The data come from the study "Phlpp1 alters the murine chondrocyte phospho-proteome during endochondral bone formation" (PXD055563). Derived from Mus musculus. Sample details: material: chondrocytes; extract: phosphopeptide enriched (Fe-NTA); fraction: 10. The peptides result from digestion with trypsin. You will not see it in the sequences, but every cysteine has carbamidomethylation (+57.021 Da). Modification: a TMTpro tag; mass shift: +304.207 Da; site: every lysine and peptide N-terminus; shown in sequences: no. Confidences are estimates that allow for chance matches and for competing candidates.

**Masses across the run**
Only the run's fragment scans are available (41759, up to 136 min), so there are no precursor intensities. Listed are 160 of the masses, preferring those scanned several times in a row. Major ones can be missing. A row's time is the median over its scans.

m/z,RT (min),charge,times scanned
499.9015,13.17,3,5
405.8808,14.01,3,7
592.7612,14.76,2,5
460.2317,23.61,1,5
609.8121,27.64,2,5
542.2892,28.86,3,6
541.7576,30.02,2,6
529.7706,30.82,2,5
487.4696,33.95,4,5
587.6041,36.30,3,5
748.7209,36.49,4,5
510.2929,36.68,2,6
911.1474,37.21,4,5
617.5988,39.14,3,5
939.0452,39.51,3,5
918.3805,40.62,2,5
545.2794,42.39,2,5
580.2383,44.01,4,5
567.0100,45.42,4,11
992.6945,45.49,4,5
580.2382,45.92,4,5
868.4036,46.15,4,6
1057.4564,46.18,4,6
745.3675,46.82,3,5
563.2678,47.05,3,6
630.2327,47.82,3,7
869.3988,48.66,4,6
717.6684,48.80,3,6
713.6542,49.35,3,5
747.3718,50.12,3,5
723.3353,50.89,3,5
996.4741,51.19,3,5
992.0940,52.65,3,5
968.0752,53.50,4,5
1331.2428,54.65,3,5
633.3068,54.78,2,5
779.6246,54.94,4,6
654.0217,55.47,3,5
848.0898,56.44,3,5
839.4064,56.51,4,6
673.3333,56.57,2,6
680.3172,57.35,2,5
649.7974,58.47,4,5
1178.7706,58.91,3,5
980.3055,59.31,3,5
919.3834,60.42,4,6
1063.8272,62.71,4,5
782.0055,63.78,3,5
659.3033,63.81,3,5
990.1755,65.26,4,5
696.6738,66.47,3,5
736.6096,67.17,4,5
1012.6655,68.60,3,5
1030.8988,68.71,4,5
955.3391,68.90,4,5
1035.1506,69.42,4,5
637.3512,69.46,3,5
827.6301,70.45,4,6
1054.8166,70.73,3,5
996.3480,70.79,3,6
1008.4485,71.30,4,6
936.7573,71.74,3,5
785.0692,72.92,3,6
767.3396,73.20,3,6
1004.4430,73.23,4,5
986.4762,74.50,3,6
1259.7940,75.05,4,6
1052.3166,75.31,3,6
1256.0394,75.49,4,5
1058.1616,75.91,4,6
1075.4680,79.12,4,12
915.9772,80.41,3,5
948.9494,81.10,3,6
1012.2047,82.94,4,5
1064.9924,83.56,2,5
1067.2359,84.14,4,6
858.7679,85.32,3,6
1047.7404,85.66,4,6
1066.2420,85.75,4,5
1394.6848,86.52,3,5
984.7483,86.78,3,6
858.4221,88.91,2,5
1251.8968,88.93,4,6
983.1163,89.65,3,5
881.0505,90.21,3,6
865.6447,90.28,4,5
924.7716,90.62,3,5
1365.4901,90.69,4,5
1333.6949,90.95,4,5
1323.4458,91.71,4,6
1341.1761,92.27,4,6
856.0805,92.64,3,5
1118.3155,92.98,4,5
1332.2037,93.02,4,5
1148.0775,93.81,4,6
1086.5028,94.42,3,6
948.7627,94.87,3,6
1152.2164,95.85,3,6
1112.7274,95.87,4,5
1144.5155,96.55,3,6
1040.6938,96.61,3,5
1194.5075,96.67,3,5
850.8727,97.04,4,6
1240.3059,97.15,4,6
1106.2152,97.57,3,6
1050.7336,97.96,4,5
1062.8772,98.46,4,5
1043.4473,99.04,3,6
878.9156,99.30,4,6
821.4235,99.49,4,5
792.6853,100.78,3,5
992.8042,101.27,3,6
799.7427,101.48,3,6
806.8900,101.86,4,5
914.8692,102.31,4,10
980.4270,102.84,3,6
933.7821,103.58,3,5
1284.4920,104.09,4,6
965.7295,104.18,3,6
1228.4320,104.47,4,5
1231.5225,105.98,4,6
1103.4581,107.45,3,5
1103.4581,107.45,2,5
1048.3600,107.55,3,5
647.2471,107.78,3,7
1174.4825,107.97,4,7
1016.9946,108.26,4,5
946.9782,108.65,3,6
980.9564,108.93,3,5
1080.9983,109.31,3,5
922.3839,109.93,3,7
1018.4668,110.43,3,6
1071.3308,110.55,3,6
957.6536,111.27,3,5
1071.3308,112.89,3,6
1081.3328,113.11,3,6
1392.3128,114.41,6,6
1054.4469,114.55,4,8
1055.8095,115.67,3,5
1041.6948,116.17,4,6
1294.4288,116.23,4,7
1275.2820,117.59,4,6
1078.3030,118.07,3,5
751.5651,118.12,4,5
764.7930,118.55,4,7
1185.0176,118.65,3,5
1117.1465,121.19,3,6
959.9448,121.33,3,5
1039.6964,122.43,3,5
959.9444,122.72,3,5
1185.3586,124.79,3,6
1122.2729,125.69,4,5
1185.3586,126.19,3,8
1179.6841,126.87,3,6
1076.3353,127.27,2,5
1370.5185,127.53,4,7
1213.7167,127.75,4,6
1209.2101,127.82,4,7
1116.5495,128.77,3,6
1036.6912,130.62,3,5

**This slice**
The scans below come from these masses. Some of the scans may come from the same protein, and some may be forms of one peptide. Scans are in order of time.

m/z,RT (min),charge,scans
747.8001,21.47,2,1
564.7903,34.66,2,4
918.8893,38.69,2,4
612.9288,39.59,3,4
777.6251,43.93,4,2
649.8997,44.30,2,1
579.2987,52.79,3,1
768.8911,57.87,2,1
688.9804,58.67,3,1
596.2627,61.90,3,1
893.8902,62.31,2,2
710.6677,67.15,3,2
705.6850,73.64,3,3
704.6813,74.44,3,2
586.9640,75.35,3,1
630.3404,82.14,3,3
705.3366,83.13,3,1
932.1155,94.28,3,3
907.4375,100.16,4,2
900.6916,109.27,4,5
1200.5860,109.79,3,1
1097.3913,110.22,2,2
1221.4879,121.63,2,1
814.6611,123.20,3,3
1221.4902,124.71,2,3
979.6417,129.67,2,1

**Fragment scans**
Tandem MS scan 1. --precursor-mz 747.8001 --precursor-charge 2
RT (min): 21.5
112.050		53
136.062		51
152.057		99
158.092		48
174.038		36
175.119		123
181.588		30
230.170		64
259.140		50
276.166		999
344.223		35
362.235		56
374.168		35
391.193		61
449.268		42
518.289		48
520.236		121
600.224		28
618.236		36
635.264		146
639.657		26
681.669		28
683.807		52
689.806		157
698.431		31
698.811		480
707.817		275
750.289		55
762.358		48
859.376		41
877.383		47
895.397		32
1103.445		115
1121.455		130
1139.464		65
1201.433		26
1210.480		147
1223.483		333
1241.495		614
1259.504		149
Fragment ions: {"y1-17": 158.092, "y1": 175.119, "y2-17": 259.140, "y2": 276.166, "b1": 362.235, "y3-17": 374.168, "y3": 391.193, "b2": 449.268, "b3-98": 518.289, "y4": 520.236, "y5-17": 618.236, "y5": 635.264, "parent-98^2": 698.811, "y6": 750.289, "b5-98": 762.358, "b6-98": 877.383, "b8-98": 1121.455}
Assignment: GSS[+79.9663]EDDEDTR [confident]
Protein: LEM domain-containing protein 2 (Lemd2, Q6DVA0)

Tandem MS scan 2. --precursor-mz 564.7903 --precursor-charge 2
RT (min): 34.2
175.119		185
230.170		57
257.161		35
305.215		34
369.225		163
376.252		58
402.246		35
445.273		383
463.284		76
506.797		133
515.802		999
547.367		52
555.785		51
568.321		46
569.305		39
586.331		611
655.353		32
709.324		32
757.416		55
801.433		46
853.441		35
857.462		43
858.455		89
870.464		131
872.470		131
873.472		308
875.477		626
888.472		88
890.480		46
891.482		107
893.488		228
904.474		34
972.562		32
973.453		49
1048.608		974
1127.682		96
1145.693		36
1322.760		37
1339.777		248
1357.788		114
Fragment ions: {"y1": 175.119, "cleaved tag": 305.215, "b1": 376.252, "y4": 402.246, "b2-98": 445.273, "parent-98^2": 515.802, "parent-18^2": 555.785, "y6-18": 568.321, "y6-17": 569.305, "y6": 586.331, "y7-98": 655.353, "b4-18": 709.324}
Assignment: AS[+79.9663]PSLGGR [fairly confident]
Protein: Uncharacterized protein (Fndc1, Q8BIC0)

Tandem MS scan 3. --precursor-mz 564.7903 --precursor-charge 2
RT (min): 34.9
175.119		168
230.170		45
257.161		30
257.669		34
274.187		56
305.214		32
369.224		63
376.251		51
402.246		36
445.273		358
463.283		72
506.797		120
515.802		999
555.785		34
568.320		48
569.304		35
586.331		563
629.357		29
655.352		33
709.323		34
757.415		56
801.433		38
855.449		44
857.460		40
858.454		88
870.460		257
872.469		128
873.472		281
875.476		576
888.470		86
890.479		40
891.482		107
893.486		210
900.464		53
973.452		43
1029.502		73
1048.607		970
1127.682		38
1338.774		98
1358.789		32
Same precursor as scan 2. Shared peaks include scan 2's b1, y1, y4 and y6.
Fragment ions: {"y1": 175.119, "cleaved tag": 305.214, "b1": 376.251, "y4": 402.246, "b2-98": 445.273, "parent-98^2": 515.802, "parent-18^2": 555.785, "y6-18": 568.320, "y6-17": 569.304, "y6": 586.331, "b4-98": 629.357, "y7-98": 655.352, "b4-18": 709.323}
Assignment: AS[+79.9663]PSLGGR [fairly confident]
Protein: Uncharacterized protein (Fndc1, Q8BIC0)

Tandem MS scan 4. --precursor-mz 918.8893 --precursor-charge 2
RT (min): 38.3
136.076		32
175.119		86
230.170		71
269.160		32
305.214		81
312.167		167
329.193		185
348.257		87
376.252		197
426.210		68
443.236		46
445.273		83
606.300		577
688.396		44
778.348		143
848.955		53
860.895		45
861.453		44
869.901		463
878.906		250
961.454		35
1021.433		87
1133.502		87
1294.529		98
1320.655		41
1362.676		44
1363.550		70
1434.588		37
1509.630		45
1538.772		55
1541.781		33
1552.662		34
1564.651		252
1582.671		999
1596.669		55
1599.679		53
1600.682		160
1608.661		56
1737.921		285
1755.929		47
Fragment ions: {"imm Y": 136.076, "y1": 175.119, "cleaved tag": 305.214, "y3-17": 312.167, "y3": 329.193, "a1": 348.257, "b1": 376.252, "y4-17": 426.210, "y4": 443.236, "b2-98": 445.273, "y5": 606.300, "y7": 778.348, "parent-98^2": 869.901, "b7-98": 961.454, "y9": 1021.433, "b9-98": 1133.502, "y12": 1294.529, "y13-98": 1363.550}
Assignment: AS[+79.9663]GSENEGDYNPGR [fairly confident]
Protein: DNA topoisomerase 2-beta (Top2b, Q64511)

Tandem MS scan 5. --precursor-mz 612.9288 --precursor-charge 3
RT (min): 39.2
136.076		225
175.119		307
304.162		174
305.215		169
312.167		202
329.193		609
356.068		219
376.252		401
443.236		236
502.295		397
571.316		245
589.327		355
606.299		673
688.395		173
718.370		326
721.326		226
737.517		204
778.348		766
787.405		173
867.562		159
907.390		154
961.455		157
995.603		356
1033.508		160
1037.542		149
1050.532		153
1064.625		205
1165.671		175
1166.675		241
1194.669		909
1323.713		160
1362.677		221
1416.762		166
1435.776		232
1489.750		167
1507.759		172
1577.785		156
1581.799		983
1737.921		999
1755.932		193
Same neutral mass as scan 4, at another charge. The peaks in common include scan 4's b1, y1, y3, y4, y5 and y7.
Fragment ions: {"imm Y": 136.076, "y1": 175.119, "cleaved tag": 305.215, "y3-17": 312.167, "y3": 329.193, "b1": 376.252, "y4": 443.236, "b3-98": 502.295, "b4-98": 589.327, "y5": 606.299, "b5-98": 718.370, "y6": 721.326, "y7": 778.348, "y8": 907.390, "b7-98": 961.455}
Assignment: AS[+79.9663]GSENEGDYNPGR [leaning] or ASGS[+79.9663]ENEGDYNPGR [doubtful]
Localization is not certain.
Protein: DNA topoisomerase 2-beta (Top2b, Q64511)

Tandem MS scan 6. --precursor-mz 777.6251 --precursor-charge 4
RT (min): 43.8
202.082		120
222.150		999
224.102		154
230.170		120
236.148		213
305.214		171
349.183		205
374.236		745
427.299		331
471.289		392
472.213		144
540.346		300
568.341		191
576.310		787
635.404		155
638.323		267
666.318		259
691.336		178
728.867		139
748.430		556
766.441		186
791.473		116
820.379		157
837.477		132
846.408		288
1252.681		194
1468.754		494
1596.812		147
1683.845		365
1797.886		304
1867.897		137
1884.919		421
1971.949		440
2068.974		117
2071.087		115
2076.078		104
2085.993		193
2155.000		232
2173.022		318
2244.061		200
Fragment ions: {"cleaved tag": 305.214, "y3": 349.183, "b1": 472.213, "b14": 2076.078}
Assignment: S[+79.9663]NSTETLSPAKSPSSSTGS[+79.9663]IASSR [doubtful] or S[+79.9663]NSTETLSPAKS[+79.9663]PSSSTGSIASSR [doubtful] or S[+79.9663]NSTETLSPAKSPSSS[+79.9663]TGSIASSR [doubtful] or S[+79.9663]NSTETLS[+79.9663]PAKSPSSSTGSIASSR [doubtful]
Localization is not certain.
Protein: Disintegrin and metalloproteinase domain-containing protein 22 (Adam22, Q9R1V6), if the peptide is right

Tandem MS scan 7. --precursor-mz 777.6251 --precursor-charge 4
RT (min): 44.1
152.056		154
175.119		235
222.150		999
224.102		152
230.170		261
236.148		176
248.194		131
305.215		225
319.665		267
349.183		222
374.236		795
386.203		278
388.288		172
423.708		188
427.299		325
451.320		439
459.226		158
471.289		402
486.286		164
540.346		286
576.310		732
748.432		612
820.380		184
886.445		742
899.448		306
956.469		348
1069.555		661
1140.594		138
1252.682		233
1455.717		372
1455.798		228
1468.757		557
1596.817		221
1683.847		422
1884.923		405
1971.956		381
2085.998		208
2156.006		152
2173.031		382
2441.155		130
Fragment ions: {"y1": 175.119, "cleaved tag": 305.215, "y3": 349.183, "y15^3": 576.310, "b11": 1884.923, "b12": 1971.956, "b14": 2156.006}
Assignment: S[+79.9663]NS[+79.9663]TETLSPAKSPSSSTGSIASSR [doubtful] or SNS[+79.9663]TETLS[+79.9663]PAKSPSSSTGSIASSR [doubtful] or S[+79.9663]NSTETLS[+79.9663]PAKSPSSSTGSIASSR [doubtful] or SNS[+79.9663]TETLSPAKS[+79.9663]PSSSTGSIASSR [doubtful]
Localization is not certain.
Protein: Disintegrin and metalloproteinase domain-containing protein 22 (Adam22, Q9R1V6), if the peptide is right

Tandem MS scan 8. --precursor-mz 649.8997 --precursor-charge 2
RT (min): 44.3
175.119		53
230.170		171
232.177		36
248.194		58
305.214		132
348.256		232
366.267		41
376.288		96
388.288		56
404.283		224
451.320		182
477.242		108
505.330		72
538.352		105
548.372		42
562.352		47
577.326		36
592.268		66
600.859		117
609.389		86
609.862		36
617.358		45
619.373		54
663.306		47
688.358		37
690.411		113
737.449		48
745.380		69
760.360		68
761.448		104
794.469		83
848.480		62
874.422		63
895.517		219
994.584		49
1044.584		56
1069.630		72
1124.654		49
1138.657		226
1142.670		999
Fragment ions: {"cleaved tag": 305.214, "a1": 376.288, "b1": 404.283, "y1": 451.320, "b2": 505.330, "y2": 538.352, "b3": 562.352, "y3": 609.389, "b4": 619.373, "b5": 690.411, "y5": 737.449, "b6": 761.448, "y6": 794.469, "b7": 848.480, "y7": 895.517}
Assignment: VTGGAASK [confident]
Protein: Large ribosomal subunit protein uL29 (Rpl35, Q6ZWV7)

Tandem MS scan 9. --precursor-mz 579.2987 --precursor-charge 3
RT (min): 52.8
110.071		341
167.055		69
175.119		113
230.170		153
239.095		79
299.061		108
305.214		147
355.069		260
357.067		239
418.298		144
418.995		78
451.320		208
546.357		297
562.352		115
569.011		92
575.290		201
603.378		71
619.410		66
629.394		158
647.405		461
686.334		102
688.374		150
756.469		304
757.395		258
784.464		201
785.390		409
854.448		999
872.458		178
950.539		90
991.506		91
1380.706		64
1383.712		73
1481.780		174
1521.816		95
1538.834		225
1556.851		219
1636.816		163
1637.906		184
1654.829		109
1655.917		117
Fragment ions: {"imm H": 110.071, "y1": 175.119, "cleaved tag": 305.214, "b1": 418.298, "b2": 546.357, "y6": 575.290, "a3": 619.410, "b3-18": 629.394, "b3": 647.405, "y7": 688.374, "a4": 756.469, "y8-98": 757.395, "b4": 784.464, "y9-98": 854.448, "b6-98": 950.539, "y10-98": 991.506}
Assignment: LQTHPS[+79.9663]LGSQAGR [confident]
Protein: MyoD family inhibitor (Mdfi, P70331)

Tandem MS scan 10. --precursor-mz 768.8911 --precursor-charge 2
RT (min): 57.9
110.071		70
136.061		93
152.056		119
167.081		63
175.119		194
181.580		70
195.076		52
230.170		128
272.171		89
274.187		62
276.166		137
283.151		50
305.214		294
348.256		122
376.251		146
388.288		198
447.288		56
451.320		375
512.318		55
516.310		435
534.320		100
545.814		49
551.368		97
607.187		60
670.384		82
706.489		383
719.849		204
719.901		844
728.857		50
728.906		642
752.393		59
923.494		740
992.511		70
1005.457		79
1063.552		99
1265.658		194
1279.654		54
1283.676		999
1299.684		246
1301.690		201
Fragment ions: {"y1": 175.119, "y2": 276.166, "cleaved tag": 305.214, "a1": 348.256, "b1": 376.251, "b2": 447.288, "b3-98": 516.310, "b5-98": 670.384, "parent-98^2": 719.901, "y7-17": 752.393, "y9": 923.494, "y10-98": 992.511, "y11-98": 1063.552}
Assignment: AAS[+79.9663]PGPPGLETR [confident]
Protein: Centrosome-associated protein 350 (Cep350, E9Q309)

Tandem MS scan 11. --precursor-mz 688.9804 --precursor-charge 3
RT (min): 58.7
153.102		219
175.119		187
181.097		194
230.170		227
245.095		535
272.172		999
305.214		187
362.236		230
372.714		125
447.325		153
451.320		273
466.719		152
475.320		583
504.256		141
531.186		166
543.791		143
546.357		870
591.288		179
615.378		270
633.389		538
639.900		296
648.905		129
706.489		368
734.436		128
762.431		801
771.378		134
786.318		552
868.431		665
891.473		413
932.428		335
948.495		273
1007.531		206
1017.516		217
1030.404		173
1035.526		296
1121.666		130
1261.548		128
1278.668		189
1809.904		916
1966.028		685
Fragment ions: {"y1": 175.119, "int PM[+15.9949]": 245.095, "y2": 272.172, "cleaved tag": 305.214, "b1": 362.236, "a2": 447.325, "y8-98^2": 466.719, "b2": 475.320, "y4-98": 504.256, "b3": 546.357, "y5-98": 591.288, "b4-18": 615.378, "b4": 633.389, "a5": 734.436, "b5": 762.431, "y6": 786.318, "b6": 891.473, "y8-98": 932.428, "b7": 948.495, "a8": 1007.531, "b8-18": 1017.516, "y8": 1030.404, "b8": 1035.526}
Assignment: GIASEEGSPM[+15.9949]PSYS[+79.9663]PR [confident]
Protein: Centrosome-associated protein 350 (Cep350, E9Q309)

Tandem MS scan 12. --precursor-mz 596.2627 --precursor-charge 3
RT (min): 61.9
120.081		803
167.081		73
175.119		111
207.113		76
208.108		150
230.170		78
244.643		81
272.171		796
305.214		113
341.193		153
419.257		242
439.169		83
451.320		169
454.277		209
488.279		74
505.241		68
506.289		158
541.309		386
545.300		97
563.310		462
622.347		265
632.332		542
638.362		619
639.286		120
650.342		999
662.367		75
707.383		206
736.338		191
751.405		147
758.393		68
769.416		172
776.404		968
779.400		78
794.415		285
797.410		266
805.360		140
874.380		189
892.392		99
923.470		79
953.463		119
Fragment ions: {"imm F": 120.081, "y1": 175.119, "y2": 272.171, "cleaved tag": 305.214, "y3-98": 341.193, "b1": 419.257, "y3": 439.169, "y4-98": 454.277, "b2-18": 488.279, "b2": 506.289, "y5-98": 541.309, "b3-18": 545.300, "b3": 563.310, "a4": 622.347, "b4-18": 632.332, "y6-98": 638.362, "y5": 639.286, "b4": 650.342, "y6": 736.338, "a5": 769.416, "b5-18": 779.400, "b5": 797.410, "y7-98": 805.360, "y8-98": 892.392, "b7-98": 953.463}
Assignment: NSGSFSS[+79.9663]PSIS[+79.9663]PR [fairly confident]
Protein: Microtubule-associated tumor suppressor 1 homolog (Mtus1, Q5HZI1)

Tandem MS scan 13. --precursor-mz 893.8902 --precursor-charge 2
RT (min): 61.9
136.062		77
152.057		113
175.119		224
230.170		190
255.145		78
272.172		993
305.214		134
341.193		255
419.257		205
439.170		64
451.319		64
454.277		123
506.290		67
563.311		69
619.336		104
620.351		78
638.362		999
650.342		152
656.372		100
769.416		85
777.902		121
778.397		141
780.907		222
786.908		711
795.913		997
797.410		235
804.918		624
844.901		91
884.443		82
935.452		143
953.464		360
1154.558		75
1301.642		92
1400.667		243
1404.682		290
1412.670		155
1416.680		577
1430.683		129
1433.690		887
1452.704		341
Same neutral mass as scan 12, in a different charge state and at about the same time. Recurring here: scan 12's b1, b2, b3, b4, b5, y1, y2 and y3.
Fragment ions: {"y1": 175.119, "y2-17": 255.145, "y2": 272.172, "cleaved tag": 305.214, "y3-98": 341.193, "b1": 419.257, "y3": 439.170, "y4-98": 454.277, "b2": 506.290, "b3": 563.311, "y6-98": 638.362, "b4": 650.342, "a5": 769.416, "b5": 797.410, "parent-98^2": 844.901, "b6": 884.443, "b7-98": 953.464}
Assignment: NSGSFSS[+79.9663]PSIS[+79.9663]PR [confident]
Protein: Microtubule-associated tumor suppressor 1 homolog (Mtus1, Q5HZI1)

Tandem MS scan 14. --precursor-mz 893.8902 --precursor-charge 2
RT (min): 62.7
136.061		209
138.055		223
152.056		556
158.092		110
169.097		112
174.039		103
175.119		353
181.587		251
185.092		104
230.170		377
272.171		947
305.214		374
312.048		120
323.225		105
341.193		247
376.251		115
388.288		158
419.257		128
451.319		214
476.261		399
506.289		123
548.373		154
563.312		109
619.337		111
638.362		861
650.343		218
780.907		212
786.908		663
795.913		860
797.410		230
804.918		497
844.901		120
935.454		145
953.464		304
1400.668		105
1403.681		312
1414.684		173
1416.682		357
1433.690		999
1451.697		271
Same precursor as scan 13. Shared peaks include that scan's b1, b2, b3, b4, b5, y1 and y2.
Fragment ions: {"y1-17": 158.092, "y1": 175.119, "y2": 272.171, "cleaved tag": 305.214, "y3-98": 341.193, "b1": 419.257, "b2": 506.289, "b3": 563.312, "y6-98": 638.362, "b4": 650.343, "b5": 797.410, "parent-98^2": 844.901, "b7-98": 953.464}
Assignment: NSGSFSS[+79.9663]PSIS[+79.9663]PR [fairly confident] or NSGSFS[+79.9663]SPSIS[+79.9663]PR [doubtful]
Localization is not certain.
Protein: Microtubule-associated tumor suppressor 1 homolog (Mtus1, Q5HZI1)

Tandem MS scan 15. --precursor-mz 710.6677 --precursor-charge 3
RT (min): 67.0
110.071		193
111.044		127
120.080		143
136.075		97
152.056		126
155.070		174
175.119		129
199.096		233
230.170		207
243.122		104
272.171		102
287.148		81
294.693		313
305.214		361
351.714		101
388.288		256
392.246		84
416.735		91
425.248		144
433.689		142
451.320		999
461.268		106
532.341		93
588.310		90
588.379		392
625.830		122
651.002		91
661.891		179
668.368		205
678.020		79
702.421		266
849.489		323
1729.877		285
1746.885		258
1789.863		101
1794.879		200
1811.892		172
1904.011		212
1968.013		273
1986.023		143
Fragment ions: {"imm H": 110.071, "imm F": 120.080, "y2^2": 294.693, "cleaved tag": 305.214, "y3^2": 351.714, "b1": 392.246, "y4-17^2": 416.735, "y4^2": 425.248, "y1": 451.320, "b2-98": 461.268, "y2": 588.379, "y3": 702.421, "y4": 849.489}
Assignment: SS[+79.9663]M[+15.9949]EM[+15.9949]EGIFNHK [confident]
Protein: Triple functional domain protein (Trio, Q0KL02)

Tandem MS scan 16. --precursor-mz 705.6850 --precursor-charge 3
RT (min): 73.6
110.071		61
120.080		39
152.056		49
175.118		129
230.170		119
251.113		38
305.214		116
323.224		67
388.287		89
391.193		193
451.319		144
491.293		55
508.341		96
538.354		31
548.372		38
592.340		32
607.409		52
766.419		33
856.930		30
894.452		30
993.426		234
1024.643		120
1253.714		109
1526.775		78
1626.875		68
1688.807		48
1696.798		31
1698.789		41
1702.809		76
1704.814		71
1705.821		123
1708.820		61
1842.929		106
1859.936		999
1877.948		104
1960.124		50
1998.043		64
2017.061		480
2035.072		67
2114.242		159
Fragment ions: {"imm F": 120.080, "y1": 175.118, "cleaved tag": 305.214, "y3": 391.193, "b1": 491.293, "b2": 592.340, "y9-98": 993.426, "b3": 1024.643, "y11-98": 1526.775, "b9-98": 1626.875}
Assignment: WTKPSS[+79.9663]FSDSER [doubtful] or WTKPSSFS[+79.9663]DSER [doubtful] or WTKPS[+79.9663]SFSDSER [doubtful]
Localization is not certain.
Protein: LEM domain-containing protein 2 (Lemd2, Q6DVA0)

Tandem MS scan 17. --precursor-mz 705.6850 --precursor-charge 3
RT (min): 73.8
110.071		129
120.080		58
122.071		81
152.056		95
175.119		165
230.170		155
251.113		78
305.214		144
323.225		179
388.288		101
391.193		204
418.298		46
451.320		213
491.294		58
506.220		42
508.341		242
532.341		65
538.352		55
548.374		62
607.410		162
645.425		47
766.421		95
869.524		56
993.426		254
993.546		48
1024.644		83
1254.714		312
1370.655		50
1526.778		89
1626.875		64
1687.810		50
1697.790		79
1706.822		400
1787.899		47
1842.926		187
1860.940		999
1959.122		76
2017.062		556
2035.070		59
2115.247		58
Fragment ions: {"imm F": 120.080, "y1": 175.119, "cleaved tag": 305.214, "y3": 391.193, "b1": 491.294, "y4": 506.220, "y9-98": 993.426, "b3": 1024.644, "y11-98": 1526.778, "b9-98": 1626.875}
Assignment: WTKPSSFS[+79.9663]DSER [tentative] or WTKPSS[+79.9663]FSDSER [doubtful] or WTKPS[+79.9663]SFSDSER [doubtful]
Localization is not certain.
Protein: LEM domain-containing protein 2 (Lemd2, Q6DVA0)

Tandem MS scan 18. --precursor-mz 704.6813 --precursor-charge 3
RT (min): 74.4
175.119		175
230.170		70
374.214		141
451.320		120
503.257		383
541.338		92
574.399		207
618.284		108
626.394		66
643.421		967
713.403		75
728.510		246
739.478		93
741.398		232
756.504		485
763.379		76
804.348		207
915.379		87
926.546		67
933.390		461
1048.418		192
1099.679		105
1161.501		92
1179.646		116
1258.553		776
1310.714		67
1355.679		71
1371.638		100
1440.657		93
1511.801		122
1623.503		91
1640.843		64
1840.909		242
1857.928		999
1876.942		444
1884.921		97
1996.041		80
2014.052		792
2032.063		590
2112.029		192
Fragment ions: {"y1": 175.119, "y3": 374.214, "y4": 503.257, "b7-98^2": 541.338, "b2": 574.399, "y5": 618.284, "b3-98": 643.421, "a3": 713.403, "b3": 741.398, "b4-98": 756.504, "y7": 804.348, "y8-18": 915.379, "y8": 933.390, "y9": 1048.418, "y10": 1161.501, "b7": 1179.646, "y11": 1258.553, "y12": 1371.638, "y13-98": 1440.657, "b11-98": 1511.801, "b12-98": 1640.843, "parent": 2112.029}
Assignment: LRS[+79.9663]IPLDEGEDEAQR [confident]
Protein: Cytoplasmic dynein 1 heavy chain 1 (Dync1h1, Q9JHU4)

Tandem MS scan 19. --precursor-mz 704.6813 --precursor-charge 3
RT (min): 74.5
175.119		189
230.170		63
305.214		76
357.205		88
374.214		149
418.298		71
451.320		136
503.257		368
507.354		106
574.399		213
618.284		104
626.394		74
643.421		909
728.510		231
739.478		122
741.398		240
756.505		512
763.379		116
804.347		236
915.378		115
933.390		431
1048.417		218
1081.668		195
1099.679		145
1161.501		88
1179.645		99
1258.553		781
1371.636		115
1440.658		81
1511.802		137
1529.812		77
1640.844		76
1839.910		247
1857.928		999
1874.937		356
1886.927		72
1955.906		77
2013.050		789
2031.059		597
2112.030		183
Same precursor as scan 18 and at about the same time. Shared peaks include that scan's y4, y5, y7, y8, y9, y10, y11 and y12.
Fragment ions: {"y1": 175.119, "cleaved tag": 305.214, "y3": 374.214, "b1": 418.298, "y4": 503.257, "b2": 574.399, "y5": 618.284, "b3-98": 643.421, "b3": 741.398, "b4-98": 756.505, "y7": 804.347, "y8-18": 915.378, "y8": 933.390, "y9": 1048.417, "b7-98": 1081.668, "y10": 1161.501, "b7": 1179.645, "y11": 1258.553, "y12": 1371.636, "y13-98": 1440.658, "b11-98": 1511.802, "b12-98": 1640.844, "parent": 2112.030}
Assignment: LRS[+79.9663]IPLDEGEDEAQR [confident]
Protein: Cytoplasmic dynein 1 heavy chain 1 (Dync1h1, Q9JHU4)

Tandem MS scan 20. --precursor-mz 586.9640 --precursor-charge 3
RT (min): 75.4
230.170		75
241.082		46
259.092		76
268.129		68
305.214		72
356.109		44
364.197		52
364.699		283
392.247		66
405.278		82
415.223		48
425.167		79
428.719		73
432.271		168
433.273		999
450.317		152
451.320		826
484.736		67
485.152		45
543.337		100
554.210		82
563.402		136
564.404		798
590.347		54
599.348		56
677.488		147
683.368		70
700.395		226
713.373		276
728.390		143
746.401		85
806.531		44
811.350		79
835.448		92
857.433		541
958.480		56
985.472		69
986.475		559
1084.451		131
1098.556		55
Fragment ions: {"cleaved tag": 305.214, "b1": 392.247, "b3": 590.347, "y6-98": 713.373, "b5-18": 746.401, "y6": 811.350, "b6": 835.448}
Assignment: SPTSSAIPFQS[+79.9663]PR [fairly confident]
Protein: Microtubule-associated tumor suppressor 1 homolog (Mtus1, Q5HZI1)

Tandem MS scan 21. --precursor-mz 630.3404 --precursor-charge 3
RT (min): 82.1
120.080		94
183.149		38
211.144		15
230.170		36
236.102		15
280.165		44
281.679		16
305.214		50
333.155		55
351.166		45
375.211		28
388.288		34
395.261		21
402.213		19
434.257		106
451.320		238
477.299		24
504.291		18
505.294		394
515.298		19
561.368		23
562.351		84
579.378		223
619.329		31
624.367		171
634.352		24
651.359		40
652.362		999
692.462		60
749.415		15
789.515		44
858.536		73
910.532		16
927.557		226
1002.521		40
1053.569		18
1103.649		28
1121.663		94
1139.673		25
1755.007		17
Fragment ions: {"imm F": 120.080, "int PL-28": 183.149, "int PL": 211.144, "y2-17^2": 281.679, "cleaved tag": 305.214, "y4^2": 395.261, "b1": 434.257, "y1": 451.320, "a2": 477.299, "b2": 505.294, "y2-18": 561.368, "y2-17": 562.351, "y2": 579.378, "y8^2": 619.329, "a3": 624.367, "b3-18": 634.352, "b3": 652.362, "y3": 692.462, "b4": 749.415, "y4": 789.515, "y5-98": 858.536, "b7-98": 1002.521, "y8-98": 1139.673}
Assignment: EAFPPSS[+79.9663]PLQK [fairly confident] or EAFPPS[+79.9663]SPLQK [doubtful]
Localization is not certain.
Protein: Triple functional domain protein (Trio, Q0KL02)

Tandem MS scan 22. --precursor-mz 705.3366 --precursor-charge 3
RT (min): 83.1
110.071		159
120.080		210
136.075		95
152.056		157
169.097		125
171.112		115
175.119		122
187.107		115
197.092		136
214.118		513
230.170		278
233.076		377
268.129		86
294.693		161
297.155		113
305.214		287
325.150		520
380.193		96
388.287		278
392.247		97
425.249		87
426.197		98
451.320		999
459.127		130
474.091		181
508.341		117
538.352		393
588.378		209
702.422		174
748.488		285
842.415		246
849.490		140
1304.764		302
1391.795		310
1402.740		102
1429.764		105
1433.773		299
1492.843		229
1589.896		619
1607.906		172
Against scan 15, this peptide measures about 15.99 Da lighter. Recurring here: that scan's b1, y1, y2, y2^2, y3, y4 and y4^2.
Fragment ions: {"imm H": 110.071, "imm F": 120.080, "y2^2": 294.693, "cleaved tag": 305.214, "b1": 392.247, "y4^2": 425.249, "y1": 451.320, "y2": 588.378, "y3": 702.422, "y4": 849.490}
Assignment: SS[+79.9663]M[+15.9949]EMEGIFNHK [tentative] or SS[+79.9663]MEM[+15.9949]EGIFNHK [doubtful]
Localization is not certain.
Protein: Triple functional domain protein (Trio, Q0KL02)

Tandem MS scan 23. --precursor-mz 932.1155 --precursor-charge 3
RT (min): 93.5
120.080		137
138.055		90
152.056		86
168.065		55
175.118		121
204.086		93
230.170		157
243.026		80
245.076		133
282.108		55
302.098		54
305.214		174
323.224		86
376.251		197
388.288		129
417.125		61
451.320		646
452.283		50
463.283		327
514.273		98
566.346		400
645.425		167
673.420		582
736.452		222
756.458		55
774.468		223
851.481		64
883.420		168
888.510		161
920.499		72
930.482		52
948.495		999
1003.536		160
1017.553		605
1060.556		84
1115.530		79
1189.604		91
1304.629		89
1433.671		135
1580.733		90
Fragment ions: {"imm F": 120.080, "int ED": 245.076, "int DGE": 302.098, "cleaved tag": 305.214, "b1": 376.251, "int DGED": 417.125, "y1": 451.320, "b2": 463.283, "y2": 566.346, "a4": 645.425, "b4": 673.420, "y4": 736.452, "b5-18": 756.458, "b5": 774.468, "y5": 851.481, "b6": 888.510, "y6-98": 920.499, "b7": 1003.536, "y7-98": 1017.553, "b8": 1060.556, "y7": 1115.530, "b9": 1189.604, "b10": 1304.629, "b11": 1433.671, "b12": 1580.733}
Assignment: ASPITNDGEDEFVPS[+79.9663]DGLDK [confident]
Protein: DNA topoisomerase 2-beta (Top2b, Q64511)

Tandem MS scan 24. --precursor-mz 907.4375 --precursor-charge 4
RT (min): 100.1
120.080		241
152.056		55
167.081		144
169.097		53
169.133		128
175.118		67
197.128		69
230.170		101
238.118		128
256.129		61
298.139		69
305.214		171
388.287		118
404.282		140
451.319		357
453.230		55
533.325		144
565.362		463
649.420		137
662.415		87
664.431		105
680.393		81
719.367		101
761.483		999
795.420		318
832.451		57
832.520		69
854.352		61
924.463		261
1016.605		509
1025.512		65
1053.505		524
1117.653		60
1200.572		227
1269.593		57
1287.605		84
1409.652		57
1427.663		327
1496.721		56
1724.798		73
Fragment ions: {"imm F": 120.080, "int PA": 169.097, "int PV-28": 169.133, "int PV": 197.128, "int PSA-18": 238.118, "int PSA": 256.129, "int PAE": 298.139, "cleaved tag": 305.214, "b1": 404.282, "y1": 451.319, "b2": 533.325, "y2": 565.362, "y3": 664.431, "b3": 680.393, "y4": 761.483, "b4": 795.420, "y5": 832.520, "b5": 924.463, "y7": 1016.605, "a6": 1025.512, "b6": 1053.505, "y8": 1117.653, "b7": 1200.572, "b8-18": 1269.593, "b8": 1287.605, "b10-98": 1427.663, "b13-98": 1724.798}
Assignment: VEFDEEFSGT[+79.9663]PAEGTGEETLTPSAPVNK [fairly confident]
Protein: DNA topoisomerase 2-beta (Top2b, Q64511)

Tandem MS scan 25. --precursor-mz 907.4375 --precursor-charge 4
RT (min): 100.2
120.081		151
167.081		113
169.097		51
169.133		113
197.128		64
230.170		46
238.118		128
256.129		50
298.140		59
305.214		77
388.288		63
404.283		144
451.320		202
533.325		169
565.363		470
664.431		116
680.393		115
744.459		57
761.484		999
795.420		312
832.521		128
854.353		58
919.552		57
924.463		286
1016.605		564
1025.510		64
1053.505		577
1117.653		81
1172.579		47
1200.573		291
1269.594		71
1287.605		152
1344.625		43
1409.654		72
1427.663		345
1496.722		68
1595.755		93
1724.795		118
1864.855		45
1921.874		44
The same precursor as scan 24 and at about the same time. Recurring here: that scan's b8, y1, y2, y3, y4, y5, y7 and y8.
Fragment ions: {"imm F": 120.081, "int PA": 169.097, "int PV-28": 169.133, "int PV": 197.128, "int PSA-18": 238.118, "int PSA": 256.129, "int PAE": 298.140, "cleaved tag": 305.214, "b1": 404.283, "y1": 451.320, "b2": 533.325, "y2": 565.363, "y3": 664.431, "b3": 680.393, "y4-17": 744.459, "y4": 761.484, "b4": 795.420, "y5": 832.521, "y6": 919.552, "b5": 924.463, "y7": 1016.605, "a6": 1025.510, "b6": 1053.505, "y8": 1117.653, "a7": 1172.579, "b7": 1200.573, "b8-18": 1269.594, "b8": 1287.605, "b9": 1344.625, "b10-98": 1427.663, "b12-98": 1595.755, "b13-98": 1724.795}
Assignment: VEFDEEFSGT[+79.9663]PAEGTGEETLTPSAPVNK [fairly confident]
Protein: DNA topoisomerase 2-beta (Top2b, Q64511)

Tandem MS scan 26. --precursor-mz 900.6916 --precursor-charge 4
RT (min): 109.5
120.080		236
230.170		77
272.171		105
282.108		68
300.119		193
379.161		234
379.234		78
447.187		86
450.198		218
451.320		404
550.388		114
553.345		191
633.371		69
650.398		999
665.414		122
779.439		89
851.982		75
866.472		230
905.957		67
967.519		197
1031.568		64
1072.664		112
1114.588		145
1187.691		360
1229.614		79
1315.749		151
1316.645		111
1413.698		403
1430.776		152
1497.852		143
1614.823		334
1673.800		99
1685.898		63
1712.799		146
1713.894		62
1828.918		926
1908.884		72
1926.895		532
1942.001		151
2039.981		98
Fragment ions: {"imm F": 120.080, "y2": 272.171, "int PSD-18": 282.108, "int PSD": 300.119, "int PPAL": 379.234, "int FPSD": 447.187, "y5": 553.345, "y6-17": 633.371, "y6": 650.398, "y7": 779.439, "y8": 866.472, "y9": 967.519, "b4": 1072.664, "y10": 1114.588, "b5": 1187.691, "y11": 1229.614, "b6": 1315.749, "y12": 1316.645, "y13": 1413.698, "b7": 1430.776, "b9-98": 1614.823, "b9": 1712.799, "b10-98": 1713.894, "b11-98": 1828.918, "b11-18": 1908.884, "b11": 1926.895, "b12-98": 1942.001, "b12": 2039.981}
Assignment: KTSFDQDS[+79.9663]DVDIFPSDFTSEPPALPR [confident]
Protein: DNA topoisomerase 2-beta (Top2b, Q64511)

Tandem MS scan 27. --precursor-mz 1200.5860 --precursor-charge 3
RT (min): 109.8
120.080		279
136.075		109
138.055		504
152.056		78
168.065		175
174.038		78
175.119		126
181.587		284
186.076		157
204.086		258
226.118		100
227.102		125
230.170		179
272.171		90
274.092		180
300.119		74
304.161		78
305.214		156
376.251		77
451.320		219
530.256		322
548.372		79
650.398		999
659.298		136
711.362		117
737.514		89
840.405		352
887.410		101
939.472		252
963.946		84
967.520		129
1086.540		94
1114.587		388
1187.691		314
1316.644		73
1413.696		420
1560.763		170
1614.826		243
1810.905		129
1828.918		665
Same neutral mass as scan 26, at another charge and at about the same time. Shared peaks include scan 26's b5, y2, y6, y9, y10, y12 and y13.
Fragment ions: {"imm F": 120.080, "y1": 175.119, "int EP": 227.102, "y2": 272.171, "int PSD": 300.119, "cleaved tag": 305.214, "y6": 650.398, "b1": 737.514, "b11^2": 963.946, "y9": 967.520, "y10": 1114.587, "b5": 1187.691, "y12": 1316.644, "y13": 1413.696, "y14": 1560.763, "b9-98": 1614.826, "b11-98": 1828.918}
Assignment: KTSFDQDS[+79.9663]DVDIFPSDFTSEPPALPR [fairly confident]
Protein: DNA topoisomerase 2-beta (Top2b, Q64511)

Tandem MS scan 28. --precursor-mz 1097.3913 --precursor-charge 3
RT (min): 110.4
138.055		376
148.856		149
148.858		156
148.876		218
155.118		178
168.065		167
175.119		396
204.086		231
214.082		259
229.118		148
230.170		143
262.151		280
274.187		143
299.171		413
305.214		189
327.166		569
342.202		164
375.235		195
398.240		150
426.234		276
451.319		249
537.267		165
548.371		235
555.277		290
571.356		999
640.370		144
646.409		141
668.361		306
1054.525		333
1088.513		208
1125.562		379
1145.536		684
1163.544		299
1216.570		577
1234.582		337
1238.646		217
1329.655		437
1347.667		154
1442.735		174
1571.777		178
Fragment ions: none
Assignment: not identified

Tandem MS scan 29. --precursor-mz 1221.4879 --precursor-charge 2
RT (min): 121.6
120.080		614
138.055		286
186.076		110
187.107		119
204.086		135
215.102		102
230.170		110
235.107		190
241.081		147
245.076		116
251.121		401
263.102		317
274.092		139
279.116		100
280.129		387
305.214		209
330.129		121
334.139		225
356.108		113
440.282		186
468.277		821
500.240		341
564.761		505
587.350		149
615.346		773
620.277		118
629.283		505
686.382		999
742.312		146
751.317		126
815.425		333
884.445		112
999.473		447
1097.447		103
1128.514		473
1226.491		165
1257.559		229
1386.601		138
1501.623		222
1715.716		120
Fragment ions: {"imm F": 120.080, "int DV-28": 187.107, "int DV": 215.102, "int DE": 245.076, "int MF-28": 251.121, "y2-17": 263.102, "int MF": 279.116, "y2": 280.129, "cleaved tag": 305.214, "int DVD": 330.129, "int DFA": 334.139, "a1": 440.282, "b1": 468.277, "a2": 587.350, "b2": 615.346, "b3": 686.382, "b4": 815.425, "b5-98": 884.445, "b6-98": 999.473, "b6": 1097.447, "b7-98": 1128.514, "b7": 1226.491, "b8-98": 1257.559, "b9-98": 1386.601, "b10-98": 1501.623, "b12-98": 1715.716}
Assignment: YFAES[+79.9663]DEEEDVDFAMFN [confident]
Protein: DNA topoisomerase 2-beta (Top2b, Q64511)

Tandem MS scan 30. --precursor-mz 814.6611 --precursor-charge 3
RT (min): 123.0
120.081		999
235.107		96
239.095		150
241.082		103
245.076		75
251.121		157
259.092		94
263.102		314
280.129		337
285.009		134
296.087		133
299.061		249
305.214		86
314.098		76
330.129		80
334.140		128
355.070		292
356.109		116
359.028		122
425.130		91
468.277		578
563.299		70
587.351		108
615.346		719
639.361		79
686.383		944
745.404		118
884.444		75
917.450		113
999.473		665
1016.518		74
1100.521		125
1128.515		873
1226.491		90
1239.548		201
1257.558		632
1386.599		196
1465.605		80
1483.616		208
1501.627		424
The same neutral mass as scan 29, at another charge. The peaks in common include that scan's b1, b2, b3, b7 and y2.
Fragment ions: {"imm F": 120.081, "int EE-18": 241.082, "int DE": 245.076, "int EE": 259.092, "y2-17": 263.102, "y2": 280.129, "cleaved tag": 305.214, "int DVD": 330.129, "int DFA": 334.140, "b1": 468.277, "a2": 587.351, "b2": 615.346, "b3": 686.383, "b5-98": 884.444, "b6-98": 999.473, "b7-98": 1128.515, "b7": 1226.491, "b8-98": 1257.558, "b9-98": 1386.599, "b10-98": 1501.627}
Assignment: YFAES[+79.9663]DEEEDVDFAMFN [confident]
Protein: DNA topoisomerase 2-beta (Top2b, Q64511)

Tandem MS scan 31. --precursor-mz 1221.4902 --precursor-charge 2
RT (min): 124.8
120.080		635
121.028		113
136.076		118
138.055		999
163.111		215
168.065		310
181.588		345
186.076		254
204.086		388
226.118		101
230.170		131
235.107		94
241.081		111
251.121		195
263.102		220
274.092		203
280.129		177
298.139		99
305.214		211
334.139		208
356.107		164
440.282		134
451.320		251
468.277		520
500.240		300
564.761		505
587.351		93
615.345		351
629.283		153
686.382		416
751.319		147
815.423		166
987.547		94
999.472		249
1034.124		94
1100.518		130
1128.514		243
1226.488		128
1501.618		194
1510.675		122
Same neutral mass as scan 30, in a different charge state, but 2 min later. Shared peaks include that scan's b1, b2, b3, b7 and y2.
Fragment ions: {"imm F": 120.080, "imm Y": 136.076, "y2-17": 263.102, "y2": 280.129, "cleaved tag": 305.214, "int DFA": 334.139, "a1": 440.282, "b1": 468.277, "a2": 587.351, "b2": 615.345, "b3": 686.382, "b4": 815.423, "b6-98": 999.472, "b7-98": 1128.514, "b7": 1226.488, "b10-98": 1501.618}
Assignment: YFAES[+79.9663]DEEEDVDFAMFN [confident]
Protein: DNA topoisomerase 2-beta (Top2b, Q64511)

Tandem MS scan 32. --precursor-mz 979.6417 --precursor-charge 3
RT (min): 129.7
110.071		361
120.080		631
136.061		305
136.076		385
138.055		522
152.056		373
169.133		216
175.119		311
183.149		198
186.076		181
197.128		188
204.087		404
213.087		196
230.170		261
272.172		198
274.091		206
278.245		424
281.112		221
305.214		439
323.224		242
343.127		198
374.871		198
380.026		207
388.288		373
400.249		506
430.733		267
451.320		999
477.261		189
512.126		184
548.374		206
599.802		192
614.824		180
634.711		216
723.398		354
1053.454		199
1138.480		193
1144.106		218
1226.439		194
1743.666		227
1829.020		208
Fragment ions: none
Assignment: unidentified

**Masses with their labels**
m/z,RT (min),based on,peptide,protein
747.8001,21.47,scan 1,GSS[+79.9663]EDDEDTR,Lemd2
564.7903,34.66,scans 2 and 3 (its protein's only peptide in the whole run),AS[+79.9663]PSLGGR,Fndc1 (rests on one peptide)
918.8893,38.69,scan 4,AS[+79.9663]GSENEGDYNPGR,Top2b
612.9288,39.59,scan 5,AS[+79.9663]GSENEGDYNPGR (site uncertain),Top2b
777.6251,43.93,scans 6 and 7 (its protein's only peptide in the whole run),S[+79.9663]NS[+79.9663]TETLSPAKSPSSSTGSIASSR (only a guess),"Adam22, if the peptide is right (rests on one peptide)"
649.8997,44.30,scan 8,VTGGAASK,Rpl35
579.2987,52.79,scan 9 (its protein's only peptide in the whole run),LQTHPS[+79.9663]LGSQAGR,Mdfi (rests on one peptide)
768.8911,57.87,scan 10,AAS[+79.9663]PGPPGLETR,Cep350
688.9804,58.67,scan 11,GIASEEGSPM[+15.9949]PSYS[+79.9663]PR,Cep350
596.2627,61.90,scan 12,NSGSFSS[+79.9663]PSIS[+79.9663]PR,Mtus1
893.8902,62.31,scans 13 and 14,NSGSFSS[+79.9663]PSIS[+79.9663]PR,Mtus1
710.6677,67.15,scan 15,SS[+79.9663]M[+15.9949]EM[+15.9949]EGIFNHK,Trio
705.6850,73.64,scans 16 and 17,WTKPSSFS[+79.9663]DSER (site uncertain),Lemd2
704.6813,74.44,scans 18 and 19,LRS[+79.9663]IPLDEGEDEAQR,Dync1h1
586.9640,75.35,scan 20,SPTSSAIPFQS[+79.9663]PR,Mtus1
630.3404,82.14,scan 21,EAFPPSS[+79.9663]PLQK (site uncertain),Trio
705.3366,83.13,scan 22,SS[+79.9663]M[+15.9949]EMEGIFNHK (site uncertain),Trio
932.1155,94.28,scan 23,ASPITNDGEDEFVPS[+79.9663]DGLDK,Top2b
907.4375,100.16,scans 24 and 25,VEFDEEFSGT[+79.9663]PAEGTGEETLTPSAPVNK,Top2b
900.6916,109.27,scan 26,KTSFDQDS[+79.9663]DVDIFPSDFTSEPPALPR,Top2b
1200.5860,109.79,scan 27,KTSFDQDS[+79.9663]DVDIFPSDFTSEPPALPR,Top2b
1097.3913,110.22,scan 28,unassigned,-
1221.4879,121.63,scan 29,YFAES[+79.9663]DEEEDVDFAMFN,Top2b
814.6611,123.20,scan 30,YFAES[+79.9663]DEEEDVDFAMFN,Top2b
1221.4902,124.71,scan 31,YFAES[+79.9663]DEEEDVDFAMFN,Top2b
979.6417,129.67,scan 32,unassigned,-

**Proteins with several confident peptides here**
- Scans 1, 16 and 17: 2 peptides of LEM domain-containing protein 2 (Lemd2, Q6DVA0). These scans cover residues 148-157 and 500-511 of its 511 residues.
- Scans 4, 5, 23, 24, 25, 26, 27, 29, 30 and 31: 5 peptides of DNA topoisomerase 2-beta (Top2b, Q64511). These scans cover residues 1260-1287, 1386-1405, 1536-1549, 1561-1586 and 1596-1612 of its 1612 residues.
- Scans 10 and 11: 2 peptides of Centrosome-associated protein 350 (Cep350, E9Q309). These scans cover residues 1810-1821 and 1917-1932 of its 3095 residues.
- Scans 12, 13, 14 and 20: 2 peptides of Microtubule-associated tumor suppressor 1 homolog (Mtus1, Q5HZI1). These scans cover residues 1185-1210 of its 1210 residues.
- Scans 15, 21 and 22: 2 peptides of Triple functional domain protein (Trio, Q0KL02). These scans cover residues 1723-1734 and 2475-2485 of its 3102 residues.